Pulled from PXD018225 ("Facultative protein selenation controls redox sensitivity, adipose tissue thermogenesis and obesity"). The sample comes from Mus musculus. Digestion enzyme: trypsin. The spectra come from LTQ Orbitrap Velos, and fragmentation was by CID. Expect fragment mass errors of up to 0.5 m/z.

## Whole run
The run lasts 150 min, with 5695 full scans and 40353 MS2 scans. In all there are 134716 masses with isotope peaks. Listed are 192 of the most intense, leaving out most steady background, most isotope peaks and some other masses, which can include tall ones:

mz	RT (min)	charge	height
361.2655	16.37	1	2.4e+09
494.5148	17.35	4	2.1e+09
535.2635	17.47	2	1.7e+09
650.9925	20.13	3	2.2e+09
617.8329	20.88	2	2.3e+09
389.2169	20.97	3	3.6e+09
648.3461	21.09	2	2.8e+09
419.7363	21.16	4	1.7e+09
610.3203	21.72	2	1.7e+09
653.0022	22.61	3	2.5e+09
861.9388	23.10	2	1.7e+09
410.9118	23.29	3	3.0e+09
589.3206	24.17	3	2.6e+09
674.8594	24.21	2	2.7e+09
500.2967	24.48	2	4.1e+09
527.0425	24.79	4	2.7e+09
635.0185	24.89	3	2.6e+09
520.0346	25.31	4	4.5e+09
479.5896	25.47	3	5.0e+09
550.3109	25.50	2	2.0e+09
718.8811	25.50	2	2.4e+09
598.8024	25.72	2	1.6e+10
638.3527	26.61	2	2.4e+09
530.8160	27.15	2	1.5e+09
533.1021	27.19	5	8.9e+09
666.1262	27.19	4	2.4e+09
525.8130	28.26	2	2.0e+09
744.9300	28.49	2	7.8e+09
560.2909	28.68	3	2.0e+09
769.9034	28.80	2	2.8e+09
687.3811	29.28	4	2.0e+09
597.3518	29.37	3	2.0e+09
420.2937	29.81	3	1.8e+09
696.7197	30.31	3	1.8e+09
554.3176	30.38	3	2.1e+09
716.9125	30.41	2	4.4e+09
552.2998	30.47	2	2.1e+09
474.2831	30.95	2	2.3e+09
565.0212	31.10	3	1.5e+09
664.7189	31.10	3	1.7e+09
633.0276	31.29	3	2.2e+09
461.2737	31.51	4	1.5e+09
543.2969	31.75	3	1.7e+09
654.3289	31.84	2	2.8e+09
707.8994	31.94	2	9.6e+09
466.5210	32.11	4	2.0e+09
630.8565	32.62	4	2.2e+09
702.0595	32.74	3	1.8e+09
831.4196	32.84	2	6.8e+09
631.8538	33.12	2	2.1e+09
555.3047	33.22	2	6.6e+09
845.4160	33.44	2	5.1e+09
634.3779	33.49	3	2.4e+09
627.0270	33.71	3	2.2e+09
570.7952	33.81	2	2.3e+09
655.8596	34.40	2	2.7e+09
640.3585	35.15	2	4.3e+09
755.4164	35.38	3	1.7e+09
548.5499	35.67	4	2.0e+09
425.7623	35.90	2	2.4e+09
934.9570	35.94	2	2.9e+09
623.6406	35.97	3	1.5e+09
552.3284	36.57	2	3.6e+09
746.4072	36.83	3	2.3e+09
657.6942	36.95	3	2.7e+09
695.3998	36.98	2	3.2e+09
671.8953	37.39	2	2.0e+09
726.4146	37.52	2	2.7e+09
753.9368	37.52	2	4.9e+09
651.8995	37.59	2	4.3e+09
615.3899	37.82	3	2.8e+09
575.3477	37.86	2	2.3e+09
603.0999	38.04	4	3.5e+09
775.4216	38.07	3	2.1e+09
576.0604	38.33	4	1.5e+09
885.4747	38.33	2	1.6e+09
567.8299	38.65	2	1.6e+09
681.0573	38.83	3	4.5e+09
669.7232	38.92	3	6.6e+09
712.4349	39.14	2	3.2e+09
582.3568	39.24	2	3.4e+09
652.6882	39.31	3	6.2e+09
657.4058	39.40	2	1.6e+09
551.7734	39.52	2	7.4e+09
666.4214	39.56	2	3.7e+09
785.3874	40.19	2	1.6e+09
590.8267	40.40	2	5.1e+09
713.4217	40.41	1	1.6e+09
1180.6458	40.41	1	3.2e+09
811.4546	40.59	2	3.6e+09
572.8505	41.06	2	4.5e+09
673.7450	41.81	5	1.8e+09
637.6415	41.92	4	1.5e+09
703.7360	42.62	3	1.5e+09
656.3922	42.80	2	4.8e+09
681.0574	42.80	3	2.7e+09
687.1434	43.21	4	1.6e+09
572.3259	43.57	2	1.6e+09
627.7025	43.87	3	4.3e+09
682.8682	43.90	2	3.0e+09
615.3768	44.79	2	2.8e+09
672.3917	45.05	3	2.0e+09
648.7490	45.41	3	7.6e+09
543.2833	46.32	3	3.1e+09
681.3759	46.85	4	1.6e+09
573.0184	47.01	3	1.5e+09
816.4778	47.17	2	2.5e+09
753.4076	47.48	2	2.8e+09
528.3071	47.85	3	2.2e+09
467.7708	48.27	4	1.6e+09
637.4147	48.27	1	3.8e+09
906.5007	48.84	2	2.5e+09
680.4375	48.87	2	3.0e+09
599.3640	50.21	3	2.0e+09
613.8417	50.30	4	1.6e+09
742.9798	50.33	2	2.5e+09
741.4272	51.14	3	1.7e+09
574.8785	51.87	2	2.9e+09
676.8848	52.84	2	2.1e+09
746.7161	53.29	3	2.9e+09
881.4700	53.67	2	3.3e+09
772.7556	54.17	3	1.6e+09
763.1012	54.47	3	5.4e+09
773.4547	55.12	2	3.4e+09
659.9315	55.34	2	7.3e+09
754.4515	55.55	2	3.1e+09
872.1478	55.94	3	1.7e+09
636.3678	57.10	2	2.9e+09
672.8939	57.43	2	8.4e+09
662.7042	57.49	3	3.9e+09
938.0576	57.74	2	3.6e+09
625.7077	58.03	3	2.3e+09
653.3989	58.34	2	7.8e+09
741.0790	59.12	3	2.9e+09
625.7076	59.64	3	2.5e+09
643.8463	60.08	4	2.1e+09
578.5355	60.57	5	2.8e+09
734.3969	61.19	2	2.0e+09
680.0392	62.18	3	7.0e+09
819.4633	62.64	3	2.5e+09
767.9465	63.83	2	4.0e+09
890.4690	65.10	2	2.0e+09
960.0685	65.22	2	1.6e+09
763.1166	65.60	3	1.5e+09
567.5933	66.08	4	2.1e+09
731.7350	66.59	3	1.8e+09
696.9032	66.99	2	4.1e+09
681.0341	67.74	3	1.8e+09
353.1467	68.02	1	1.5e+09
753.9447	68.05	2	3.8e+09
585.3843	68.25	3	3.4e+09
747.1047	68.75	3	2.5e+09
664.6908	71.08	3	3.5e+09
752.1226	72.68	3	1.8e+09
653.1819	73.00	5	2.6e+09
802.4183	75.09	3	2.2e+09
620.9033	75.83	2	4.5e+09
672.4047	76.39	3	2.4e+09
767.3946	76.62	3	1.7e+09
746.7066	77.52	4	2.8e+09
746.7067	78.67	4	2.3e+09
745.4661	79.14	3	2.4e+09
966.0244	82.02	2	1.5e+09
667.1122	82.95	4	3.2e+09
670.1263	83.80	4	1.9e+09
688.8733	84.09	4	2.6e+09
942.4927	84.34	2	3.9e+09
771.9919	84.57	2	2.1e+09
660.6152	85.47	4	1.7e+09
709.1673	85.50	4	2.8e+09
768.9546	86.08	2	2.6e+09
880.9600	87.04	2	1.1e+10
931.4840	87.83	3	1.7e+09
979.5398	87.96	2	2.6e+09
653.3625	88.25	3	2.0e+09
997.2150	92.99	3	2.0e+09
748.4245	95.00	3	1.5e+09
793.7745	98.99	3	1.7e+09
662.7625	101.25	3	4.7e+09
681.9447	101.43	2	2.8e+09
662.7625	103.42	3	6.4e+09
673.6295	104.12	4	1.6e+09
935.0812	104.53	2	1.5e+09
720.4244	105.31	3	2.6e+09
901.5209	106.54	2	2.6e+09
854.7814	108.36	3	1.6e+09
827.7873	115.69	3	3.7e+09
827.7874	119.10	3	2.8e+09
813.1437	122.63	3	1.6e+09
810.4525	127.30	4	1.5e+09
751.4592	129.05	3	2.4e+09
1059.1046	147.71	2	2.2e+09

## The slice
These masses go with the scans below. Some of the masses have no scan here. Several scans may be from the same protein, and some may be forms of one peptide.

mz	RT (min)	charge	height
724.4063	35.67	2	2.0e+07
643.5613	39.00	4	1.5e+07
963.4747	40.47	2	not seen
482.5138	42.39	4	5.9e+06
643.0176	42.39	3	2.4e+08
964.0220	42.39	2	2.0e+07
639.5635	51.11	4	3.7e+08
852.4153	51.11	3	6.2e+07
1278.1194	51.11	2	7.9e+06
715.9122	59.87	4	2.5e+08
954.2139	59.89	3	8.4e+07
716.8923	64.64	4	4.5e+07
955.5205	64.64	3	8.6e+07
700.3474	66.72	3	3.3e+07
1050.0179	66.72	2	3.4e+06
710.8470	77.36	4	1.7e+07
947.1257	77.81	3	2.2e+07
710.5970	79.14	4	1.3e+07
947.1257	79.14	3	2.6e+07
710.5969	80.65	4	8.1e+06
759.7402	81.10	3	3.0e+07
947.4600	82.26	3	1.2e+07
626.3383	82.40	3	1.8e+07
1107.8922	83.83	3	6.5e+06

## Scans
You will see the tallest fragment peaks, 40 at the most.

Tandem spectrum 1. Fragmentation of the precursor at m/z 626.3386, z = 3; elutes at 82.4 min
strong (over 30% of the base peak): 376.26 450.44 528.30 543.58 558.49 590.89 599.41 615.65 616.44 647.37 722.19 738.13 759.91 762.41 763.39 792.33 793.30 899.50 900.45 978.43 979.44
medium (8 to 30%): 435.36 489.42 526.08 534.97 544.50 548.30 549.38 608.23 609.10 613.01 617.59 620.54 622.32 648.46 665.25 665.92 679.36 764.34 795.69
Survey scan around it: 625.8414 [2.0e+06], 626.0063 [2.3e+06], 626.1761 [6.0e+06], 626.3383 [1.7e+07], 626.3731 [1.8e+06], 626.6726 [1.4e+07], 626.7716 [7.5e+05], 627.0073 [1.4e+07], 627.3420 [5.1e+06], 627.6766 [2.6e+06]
Explained peaks:
y3 435.36
y4 548.30
y5 647.37
y6 762.41
y7 899.50
y7 2+ 450.44
y8 2+ 543.58
b3 622.32
b4 679.36
b5 792.33
b6 978.43
b7 2+ 558.49
b8 2+ 615.65
b9 2+ 665.25
b10 2+ 722.19
b11 2+ 795.69
precursor-H2O 3+ 620.54
y6 13C 763.39
b5 13C 793.30
b6 13C 979.44
First choice: (+229.16)-YNDGLWHDVIFIR (firm)

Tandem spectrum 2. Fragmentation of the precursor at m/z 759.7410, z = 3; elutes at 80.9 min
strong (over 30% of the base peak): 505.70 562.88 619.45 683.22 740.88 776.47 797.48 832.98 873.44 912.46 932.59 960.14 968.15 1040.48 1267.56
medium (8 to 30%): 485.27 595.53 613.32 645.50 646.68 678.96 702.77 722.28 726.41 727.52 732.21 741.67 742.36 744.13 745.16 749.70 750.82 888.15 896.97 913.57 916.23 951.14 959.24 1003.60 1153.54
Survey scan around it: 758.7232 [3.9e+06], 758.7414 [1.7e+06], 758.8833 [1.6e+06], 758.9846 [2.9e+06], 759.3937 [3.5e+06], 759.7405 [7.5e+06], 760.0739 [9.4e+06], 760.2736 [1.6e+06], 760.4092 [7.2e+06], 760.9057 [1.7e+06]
Explained peaks:
y5 485.27
y6 613.32
y7 726.41
y8 797.48
y9 912.46
y10 1040.48
y11 1153.54
y12 1267.56
y13 2+ 702.77
b5 873.44
b6 2+ 505.70
b7 2+ 562.88
b8 2+ 619.45
b9 2+ 683.22
b10 2+ 740.88
b11 2+ 776.47
b12 2+ 832.98
b13 2+ 896.97
b14 2+ 932.59
b15 2+ 968.15
b16 2+ 1003.60
b4-H2O 742.36
b13-H2O 2+ 888.15
y7 13C 727.52
y9 13C 913.57
First choice: (+229.16)-TQWDLHNIQDAIQAAAPR (firm)

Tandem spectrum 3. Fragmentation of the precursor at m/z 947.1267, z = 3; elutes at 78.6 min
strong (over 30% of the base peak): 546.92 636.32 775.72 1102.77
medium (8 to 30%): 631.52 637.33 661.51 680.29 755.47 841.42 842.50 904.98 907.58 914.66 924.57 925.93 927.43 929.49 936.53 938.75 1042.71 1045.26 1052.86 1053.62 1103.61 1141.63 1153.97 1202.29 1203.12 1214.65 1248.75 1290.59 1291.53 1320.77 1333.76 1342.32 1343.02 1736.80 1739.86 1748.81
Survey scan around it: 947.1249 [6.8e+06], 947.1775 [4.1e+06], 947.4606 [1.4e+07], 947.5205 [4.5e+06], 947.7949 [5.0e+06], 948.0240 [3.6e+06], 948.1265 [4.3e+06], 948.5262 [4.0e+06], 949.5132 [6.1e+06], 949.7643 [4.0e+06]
Explained peaks:
y5 636.32
y8 936.53
y9 2+ 546.92
y11 2+ 661.51
y13 2+ 775.72
y15 2+ 914.66
b4 755.47
b9 1290.59
b16 2+ 1045.26
b17 2+ 1102.77
y5 13C 637.33
First choice: (+229.16)-AC(+125.05)LISLGYDVENDRQGDAEFNR (good)

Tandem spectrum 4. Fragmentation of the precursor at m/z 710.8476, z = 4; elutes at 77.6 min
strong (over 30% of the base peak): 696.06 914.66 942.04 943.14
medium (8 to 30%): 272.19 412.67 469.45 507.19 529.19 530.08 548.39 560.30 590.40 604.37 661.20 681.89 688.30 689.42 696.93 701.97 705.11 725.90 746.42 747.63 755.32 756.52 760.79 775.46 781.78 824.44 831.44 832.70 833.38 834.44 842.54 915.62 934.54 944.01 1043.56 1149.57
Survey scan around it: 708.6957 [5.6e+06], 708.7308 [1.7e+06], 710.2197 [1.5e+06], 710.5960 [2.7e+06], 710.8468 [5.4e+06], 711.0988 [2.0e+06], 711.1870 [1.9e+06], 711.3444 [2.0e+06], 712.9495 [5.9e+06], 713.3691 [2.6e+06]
Explained peaks:
y11 2+ 661.20
y12 2+ 725.90
y13 2+ 775.46
y14 2+ 832.70
y15 2+ 914.66
y16 2+ 943.14
y18 3+ 696.06
b2 529.19
b4 755.32
b5 842.54
b5-H2O or y14-NH3 2+ 824.44
First choice: (+229.16)-AC(+125.05)LISLGYDVENDRQGDAEFNR with an M+1 precursor (good)

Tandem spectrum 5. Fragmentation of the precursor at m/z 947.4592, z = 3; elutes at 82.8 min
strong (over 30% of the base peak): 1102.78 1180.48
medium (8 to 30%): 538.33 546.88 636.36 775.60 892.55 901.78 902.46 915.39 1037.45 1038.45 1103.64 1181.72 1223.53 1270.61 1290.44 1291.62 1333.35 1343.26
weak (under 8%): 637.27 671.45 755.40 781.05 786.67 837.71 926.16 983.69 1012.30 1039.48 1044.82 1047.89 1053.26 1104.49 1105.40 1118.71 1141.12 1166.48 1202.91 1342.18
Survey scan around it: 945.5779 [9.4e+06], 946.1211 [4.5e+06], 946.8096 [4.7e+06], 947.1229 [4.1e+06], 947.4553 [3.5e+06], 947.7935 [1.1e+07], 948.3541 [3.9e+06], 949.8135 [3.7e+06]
Explained peaks:
y5 636.36
y9 2+ 546.88
y13 2+ 775.60
b4 755.40
b9 1290.44
b17 2+ 1102.78
b21 2+ 1333.35
y5 13C 637.27
First choice: (+229.16)-AC(+125.05)LISLGYDVENDRQGDAEFNR with an M+1 precursor (tentative) / (+229.16)-AC(+125.05)LISLGYDVEN(+0.98)DRQGDAEFNR (speculative)
Deamidation and a 13C precursor both add about 1 Da.

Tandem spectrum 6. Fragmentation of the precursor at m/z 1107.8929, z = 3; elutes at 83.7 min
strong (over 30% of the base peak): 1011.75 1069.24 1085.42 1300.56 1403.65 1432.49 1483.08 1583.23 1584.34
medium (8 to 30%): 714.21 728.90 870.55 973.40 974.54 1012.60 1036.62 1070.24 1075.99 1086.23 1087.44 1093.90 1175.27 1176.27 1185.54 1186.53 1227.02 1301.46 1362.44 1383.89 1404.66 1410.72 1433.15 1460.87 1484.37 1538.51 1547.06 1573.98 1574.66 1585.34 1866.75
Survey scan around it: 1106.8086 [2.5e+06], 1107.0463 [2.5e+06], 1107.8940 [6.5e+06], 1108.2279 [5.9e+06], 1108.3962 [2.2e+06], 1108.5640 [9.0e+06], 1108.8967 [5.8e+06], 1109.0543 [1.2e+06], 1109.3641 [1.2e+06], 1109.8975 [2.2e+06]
Explained peaks:
y8 973.40
y18 2+ 1011.75
y19 2+ 1069.24
y21 2+ 1227.02
y24 2+ 1383.89
y25 2+ 1432.49
y26 2+ 1483.08
b6 870.55
b8 1185.54
b9 1300.56
b10 2+ 728.90
b19 2+ 1175.27
b22 2+ 1362.44
b23 2+ 1410.72
b26 2+ 1574.66
y8 13C 974.54
b9 13C 1301.46
First choice: (+229.16)-QTPGWAWEDRPSSTGSTQFPYNPLTIR (good)

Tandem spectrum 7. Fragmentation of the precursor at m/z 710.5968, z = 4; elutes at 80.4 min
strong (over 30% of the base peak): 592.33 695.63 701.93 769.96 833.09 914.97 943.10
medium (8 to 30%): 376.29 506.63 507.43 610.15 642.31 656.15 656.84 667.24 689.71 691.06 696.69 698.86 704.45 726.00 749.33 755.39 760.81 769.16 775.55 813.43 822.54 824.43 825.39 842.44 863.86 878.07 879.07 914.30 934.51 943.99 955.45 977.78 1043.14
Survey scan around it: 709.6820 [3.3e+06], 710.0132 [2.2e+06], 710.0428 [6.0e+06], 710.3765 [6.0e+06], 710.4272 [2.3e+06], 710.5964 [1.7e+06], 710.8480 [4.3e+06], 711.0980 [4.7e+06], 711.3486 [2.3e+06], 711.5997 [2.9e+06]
The same neutral mass as scan 3, in a different charge state, but 2 min later. Shared peaks include that scan's b4, y13 2+ and y15 2+.
Explained peaks:
y6 2+ 376.29
y12 2+ 726.00
y13 2+ 775.55
y14 2+ 833.09
y15 2+ 914.30
y15 3+ 610.15
y16 2+ 943.10
y18 2+ 1043.14
b3 642.31
b4 755.39
b5 842.44
b6 955.45
y18 3+ or b10 2+ 695.63
First choice: (+229.16)-AC(+125.05)LISLGYDVENDRQGDAEFNR (good)

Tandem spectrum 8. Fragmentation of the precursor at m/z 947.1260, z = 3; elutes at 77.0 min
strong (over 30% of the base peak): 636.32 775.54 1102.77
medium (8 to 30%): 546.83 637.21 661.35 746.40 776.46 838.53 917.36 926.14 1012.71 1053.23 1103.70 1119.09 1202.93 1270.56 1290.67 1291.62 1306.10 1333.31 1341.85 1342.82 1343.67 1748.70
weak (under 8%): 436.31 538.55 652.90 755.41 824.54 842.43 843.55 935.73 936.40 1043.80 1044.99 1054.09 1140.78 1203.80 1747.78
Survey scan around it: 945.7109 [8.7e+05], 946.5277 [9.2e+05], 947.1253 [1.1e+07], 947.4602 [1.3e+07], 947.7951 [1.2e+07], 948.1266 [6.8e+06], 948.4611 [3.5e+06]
The same neutral mass as scan 7, in a different charge state, but 3 min earlier. The peaks in common include that scan's b4, b5 and y13 2+.
Explained peaks:
y3 436.31
y5 636.32
y8 936.40
y9 2+ 546.83
y11 2+ 661.35
y13 2+ 775.54
y21 2+ 1270.56
b4 755.41
b5 842.43
b7 1012.71
b9 1290.67
b13 1747.78
b17 2+ 1102.77
b19 2+ 1202.93
b21 2+ 1333.31
y5 13C 637.21
b9 13C 1291.62
First choice: (+229.16)-AC(+125.05)LISLGYDVENDRQGDAEFNR (firm)

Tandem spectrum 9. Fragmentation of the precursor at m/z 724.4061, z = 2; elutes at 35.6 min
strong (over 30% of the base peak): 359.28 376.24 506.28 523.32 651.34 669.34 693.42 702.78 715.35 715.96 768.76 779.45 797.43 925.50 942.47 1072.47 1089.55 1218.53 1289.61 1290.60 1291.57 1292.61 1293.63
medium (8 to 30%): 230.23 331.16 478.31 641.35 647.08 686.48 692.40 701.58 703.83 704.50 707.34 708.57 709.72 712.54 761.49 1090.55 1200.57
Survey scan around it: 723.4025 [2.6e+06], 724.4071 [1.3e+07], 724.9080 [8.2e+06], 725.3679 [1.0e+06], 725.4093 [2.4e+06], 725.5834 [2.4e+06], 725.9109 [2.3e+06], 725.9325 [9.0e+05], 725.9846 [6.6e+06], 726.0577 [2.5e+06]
Explained peaks:
y1 376.24
y2 523.32
y3 651.34
y4 779.45
y5 942.47
y6 1089.55
b1 359.28
b2 506.28
b3 669.34
b4 797.43
b5 925.50
b6 1072.47
a1 331.16
a2 478.31
a3 641.35
precursor-H2O 2+ 715.35
y6 13C 1090.55
First choice: (+229.16)-EFYQQFK(+229.16) (firm)

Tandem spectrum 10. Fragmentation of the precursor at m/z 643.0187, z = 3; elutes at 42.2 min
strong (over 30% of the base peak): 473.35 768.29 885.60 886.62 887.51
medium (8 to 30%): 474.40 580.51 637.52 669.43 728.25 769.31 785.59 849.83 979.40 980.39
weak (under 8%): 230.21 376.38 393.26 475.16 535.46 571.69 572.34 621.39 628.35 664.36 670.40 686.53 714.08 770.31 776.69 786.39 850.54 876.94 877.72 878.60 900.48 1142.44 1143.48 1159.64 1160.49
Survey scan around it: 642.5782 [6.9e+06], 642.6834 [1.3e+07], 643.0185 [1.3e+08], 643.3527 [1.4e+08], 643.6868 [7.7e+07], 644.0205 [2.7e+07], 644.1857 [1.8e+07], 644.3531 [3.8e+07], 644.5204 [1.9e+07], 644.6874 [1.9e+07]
Explained peaks:
y1 376.38
y2 473.35
y4 686.53
y5 785.59
y8 1159.64
y8 2+ 580.51
b5 979.40
b6 1142.44
b9 2+ 728.25
b10 2+ 776.69
y4-NH3 669.43
b3 or y10 2+ 768.29
y2 13C 474.40
y4-NH3 13C 670.40
b6 13C 1143.48
First choice: (+229.16)-YC(+125.05)FPNYVGRPK(+229.16) (firm)

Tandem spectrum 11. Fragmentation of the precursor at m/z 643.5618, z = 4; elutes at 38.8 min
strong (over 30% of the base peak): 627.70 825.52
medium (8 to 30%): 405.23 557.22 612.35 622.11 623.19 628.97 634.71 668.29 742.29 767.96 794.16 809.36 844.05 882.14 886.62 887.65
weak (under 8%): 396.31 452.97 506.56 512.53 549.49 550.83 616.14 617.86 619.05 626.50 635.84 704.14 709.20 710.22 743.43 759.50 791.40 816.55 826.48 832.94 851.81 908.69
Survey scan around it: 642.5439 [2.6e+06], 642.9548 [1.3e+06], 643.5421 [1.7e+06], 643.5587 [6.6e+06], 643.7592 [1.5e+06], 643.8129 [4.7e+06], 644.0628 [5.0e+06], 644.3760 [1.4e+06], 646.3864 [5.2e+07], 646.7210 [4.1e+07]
Explained peaks:
y4 557.22
y10 2+ 617.86
y11 2+ 668.29
y13 2+ 767.96
y14 2+ 825.52
y15 2+ 882.14
y16 3+ 622.11
b5 809.36
b5 2+ 405.23
b13 2+ 844.05
b14 2+ 908.69
b5-H2O 791.40
First choice: (+229.16)-ESM(+15.99)DTIDQATHLVEQAHNMR (firm)

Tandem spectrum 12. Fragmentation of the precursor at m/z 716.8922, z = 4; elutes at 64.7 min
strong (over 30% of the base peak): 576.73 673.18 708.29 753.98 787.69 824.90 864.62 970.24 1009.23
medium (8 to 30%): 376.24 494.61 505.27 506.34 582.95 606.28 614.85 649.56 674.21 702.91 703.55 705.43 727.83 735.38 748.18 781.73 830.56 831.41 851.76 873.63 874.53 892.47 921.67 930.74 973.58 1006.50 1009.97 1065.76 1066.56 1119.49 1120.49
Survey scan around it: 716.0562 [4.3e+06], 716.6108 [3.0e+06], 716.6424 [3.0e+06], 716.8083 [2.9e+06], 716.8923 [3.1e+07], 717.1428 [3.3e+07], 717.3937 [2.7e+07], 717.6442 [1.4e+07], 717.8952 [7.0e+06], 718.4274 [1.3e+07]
Explained peaks:
y1 376.24
y2 505.27
y3 606.28
y4 735.38
y10 2+ 824.90
y11 2+ 873.63
y12 2+ 930.74
b5 892.47
b7 1119.49
b9 2+ 673.18
b10 2+ 851.76
b12 2+ 973.58
b13 2+ 1009.23
b14 2+ 1065.76
y11-H2O 2+ 864.62
y2 13C 506.34
b7 13C 1120.49
First choice: (+229.16)-AC(+125.05)YLSINPQK(+229.16)DEALETEK(+229.16) (firm)

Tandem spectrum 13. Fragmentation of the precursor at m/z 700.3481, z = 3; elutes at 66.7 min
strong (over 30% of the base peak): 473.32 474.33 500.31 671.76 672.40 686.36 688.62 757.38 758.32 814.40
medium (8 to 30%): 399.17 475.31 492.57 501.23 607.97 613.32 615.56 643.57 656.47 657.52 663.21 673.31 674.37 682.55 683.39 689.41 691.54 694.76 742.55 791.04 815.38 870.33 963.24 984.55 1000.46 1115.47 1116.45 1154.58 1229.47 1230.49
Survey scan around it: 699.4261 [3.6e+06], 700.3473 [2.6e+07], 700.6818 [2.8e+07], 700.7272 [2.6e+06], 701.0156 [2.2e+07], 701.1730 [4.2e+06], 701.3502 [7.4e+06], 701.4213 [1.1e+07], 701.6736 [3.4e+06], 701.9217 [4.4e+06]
Explained peaks:
y3 399.17
y4 500.31
y5 613.32
y7 757.38
y9 984.55
y11 2+ 643.57
b3 686.36
b4 814.40
b5 1000.46
b6 1115.47
b7 1229.47
b7 2+ 615.56
b8 2+ 671.76
b14 2+ 963.24
b9-H2O 2+ 691.54
y4 13C 501.23
y7 13C 758.32
b4 13C 815.38
b6 13C 1116.45
b7 13C 1230.49
First choice: (+229.16)-IC(+125.05)DQWDNLGSLTHSR (firm)

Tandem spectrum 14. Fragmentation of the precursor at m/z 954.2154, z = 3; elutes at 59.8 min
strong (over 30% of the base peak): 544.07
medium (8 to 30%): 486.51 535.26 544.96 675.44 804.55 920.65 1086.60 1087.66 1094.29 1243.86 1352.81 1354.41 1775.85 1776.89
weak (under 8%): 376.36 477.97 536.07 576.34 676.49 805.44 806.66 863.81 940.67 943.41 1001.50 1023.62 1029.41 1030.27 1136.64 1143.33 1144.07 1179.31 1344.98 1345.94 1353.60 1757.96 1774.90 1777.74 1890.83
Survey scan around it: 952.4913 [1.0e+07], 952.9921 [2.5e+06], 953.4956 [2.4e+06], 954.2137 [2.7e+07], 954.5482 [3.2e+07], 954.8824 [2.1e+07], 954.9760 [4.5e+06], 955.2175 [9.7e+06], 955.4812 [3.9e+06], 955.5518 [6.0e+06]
Explained peaks:
y1 376.36
y3 576.34
y4 675.44
y5 804.55
y8 1136.64
y14 1774.90
b4 2+ 486.51
b5 1086.60
b5 2+ 544.07
b14 2+ 1029.41
b16 2+ 1143.33
y14-NH3 1757.96
y4 13C 676.49
y5 13C 805.44
b5 13C 1087.66
First choice: (+229.16)-LRK(+229.16)DDPVTNLNNAFEVAEK(+229.16) (good)

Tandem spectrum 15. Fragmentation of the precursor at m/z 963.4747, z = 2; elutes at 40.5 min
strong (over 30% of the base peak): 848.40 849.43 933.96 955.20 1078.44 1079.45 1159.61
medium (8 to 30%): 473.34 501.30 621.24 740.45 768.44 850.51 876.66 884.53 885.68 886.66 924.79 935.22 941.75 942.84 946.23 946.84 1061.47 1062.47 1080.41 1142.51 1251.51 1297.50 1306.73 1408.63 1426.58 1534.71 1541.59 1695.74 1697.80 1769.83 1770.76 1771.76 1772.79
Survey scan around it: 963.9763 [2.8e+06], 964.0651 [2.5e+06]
Explained peaks:
y8 848.40
b2 501.30
b6 1078.44
b13 2+ 876.66
y12-NH3 1408.63
b6-NH3 1061.47
a2 473.34
First choice: (+229.16)-RDEFWDTAPAFEGR (tentative)

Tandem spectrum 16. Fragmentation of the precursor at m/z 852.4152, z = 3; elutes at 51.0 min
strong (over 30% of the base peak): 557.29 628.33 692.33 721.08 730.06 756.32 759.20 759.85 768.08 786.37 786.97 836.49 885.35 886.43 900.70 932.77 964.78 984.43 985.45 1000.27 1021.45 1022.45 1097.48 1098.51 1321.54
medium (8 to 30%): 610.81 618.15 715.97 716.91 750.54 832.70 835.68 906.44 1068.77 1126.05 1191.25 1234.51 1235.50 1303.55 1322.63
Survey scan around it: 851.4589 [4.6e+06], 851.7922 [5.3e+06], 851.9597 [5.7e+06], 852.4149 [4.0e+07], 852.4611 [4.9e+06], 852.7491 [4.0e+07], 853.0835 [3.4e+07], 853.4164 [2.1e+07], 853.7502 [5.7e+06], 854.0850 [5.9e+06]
Compared with scan 11, this peptide measures about 15.99 Da lighter. Recurring here: that scan's y4, y10 2+ and y13 2+. Shifted by that mass, divided by the ion's charge: that scan's b13 2+ to 835.68, b14 2+ to 900.70.
Explained peaks:
y4 557.29
y5 628.33
y6 756.32
y7 885.35
y8 984.43
y9 1097.48
y10 1234.51
y10 2+ 618.15
y13 2+ 768.08
y16 2+ 932.77
b4 692.33
b6 906.44
b7 1021.45
b9 2+ 610.81
b10 1321.54
b11 2+ 730.06
b12 2+ 786.37
b13 2+ 835.68
b14 2+ 900.70
b15 2+ 964.78
b16 2+ 1000.27
b17 2+ 1068.77
b19 2+ 1191.25
b10-H2O 1303.55
y7 13C 886.43
b7 13C 1022.45
y9 13C 1098.51
b10 13C 1322.63
First choice: (+229.16)-ESMDTIDQATHLVEQAHNMR (firm)

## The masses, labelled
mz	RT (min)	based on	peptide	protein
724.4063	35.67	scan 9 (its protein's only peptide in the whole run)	(+229.16)-EFYQQFK(+229.16)	Cyp39a1 (rests on one peptide)
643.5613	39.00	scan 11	(+229.16)-ESM(+15.99)DTIDQATHLVEQAHNMR	Lama4
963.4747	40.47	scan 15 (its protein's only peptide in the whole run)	(+229.16)-RDEFWDTAPAFEGR (uncertain)	Ubtd1 (or a close relative), if the peptide is right (rests on one peptide)
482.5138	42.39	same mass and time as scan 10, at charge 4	(+229.16)-YC(+125.05)FPNYVGRPK(+229.16)	Actr1b (or a close relative)
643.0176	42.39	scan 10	(+229.16)-YC(+125.05)FPNYVGRPK(+229.16)	Actr1b (or a close relative)
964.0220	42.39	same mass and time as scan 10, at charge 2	(+229.16)-YC(+125.05)FPNYVGRPK(+229.16)	Actr1b (or a close relative)
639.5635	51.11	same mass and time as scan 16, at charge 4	(+229.16)-ESMDTIDQATHLVEQAHNMR	Lama4
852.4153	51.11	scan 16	(+229.16)-ESMDTIDQATHLVEQAHNMR	Lama4
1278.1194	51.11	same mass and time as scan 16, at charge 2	(+229.16)-ESMDTIDQATHLVEQAHNMR	Lama4
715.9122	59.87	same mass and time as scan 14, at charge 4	(+229.16)-LRK(+229.16)DDPVTNLNNAFEVAEK(+229.16)	Actn4
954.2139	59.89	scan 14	(+229.16)-LRK(+229.16)DDPVTNLNNAFEVAEK(+229.16)	Actn4
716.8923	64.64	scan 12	(+229.16)-AC(+125.05)YLSINPQK(+229.16)DEALETEK(+229.16)	Actr1b
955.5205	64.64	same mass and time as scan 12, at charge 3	(+229.16)-AC(+125.05)YLSINPQK(+229.16)DEALETEK(+229.16)	Actr1b
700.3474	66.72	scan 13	(+229.16)-IC(+125.05)DQWDNLGSLTHSR	Actn4
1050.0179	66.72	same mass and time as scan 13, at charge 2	(+229.16)-IC(+125.05)DQWDNLGSLTHSR	Actn4
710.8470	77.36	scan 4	(+229.16)-AC(+125.05)LISLGYDVENDRQGDAEFNR with an M+1 precursor	Actn4
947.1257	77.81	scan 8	(+229.16)-AC(+125.05)LISLGYDVENDRQGDAEFNR	Actn4
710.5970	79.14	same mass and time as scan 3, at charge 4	(+229.16)-AC(+125.05)LISLGYDVENDRQGDAEFNR	Actn4
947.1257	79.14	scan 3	(+229.16)-AC(+125.05)LISLGYDVENDRQGDAEFNR	Actn4
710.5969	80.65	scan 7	(+229.16)-AC(+125.05)LISLGYDVENDRQGDAEFNR	Actn4
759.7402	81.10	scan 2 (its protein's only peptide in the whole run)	(+229.16)-TQWDLHNIQDAIQAAAPR	Trub2 (rests on one peptide)
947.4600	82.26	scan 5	(+229.16)-AC(+125.05)LISLGYDVENDRQGDAEFNR with an M+1 precursor (only a guess)	Actn4, if the peptide is right
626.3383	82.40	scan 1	(+229.16)-YNDGLWHDVIFIR	Lama4
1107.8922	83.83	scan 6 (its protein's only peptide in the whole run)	(+229.16)-QTPGWAWEDRPSSTGSTQFPYNPLTIR	Ncor1 (rests on one peptide)

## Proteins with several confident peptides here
- Scans 1, 11 and 16: 2 peptides of Laminin subunit alpha-4 (Lama4, P97927). These scans cover residues 366-385 and 1541-1553 of its 1816 residues.
- Scans 3, 4, 7, 8, 13 and 14: 3 peptides of Alpha-actinin-4 (Actn4, P57780). These scans cover residues 216-234, 499-513 and 793-814 of its 912 residues. Scan 5 may belong here too.
- Scans 10 and 12: 2 peptides of Beta-centractin (Actr1b, Q8R5C5). These scans cover residues 33-43 and 221-238 of its 376 residues. 1 of the peptides could also come from a close relative.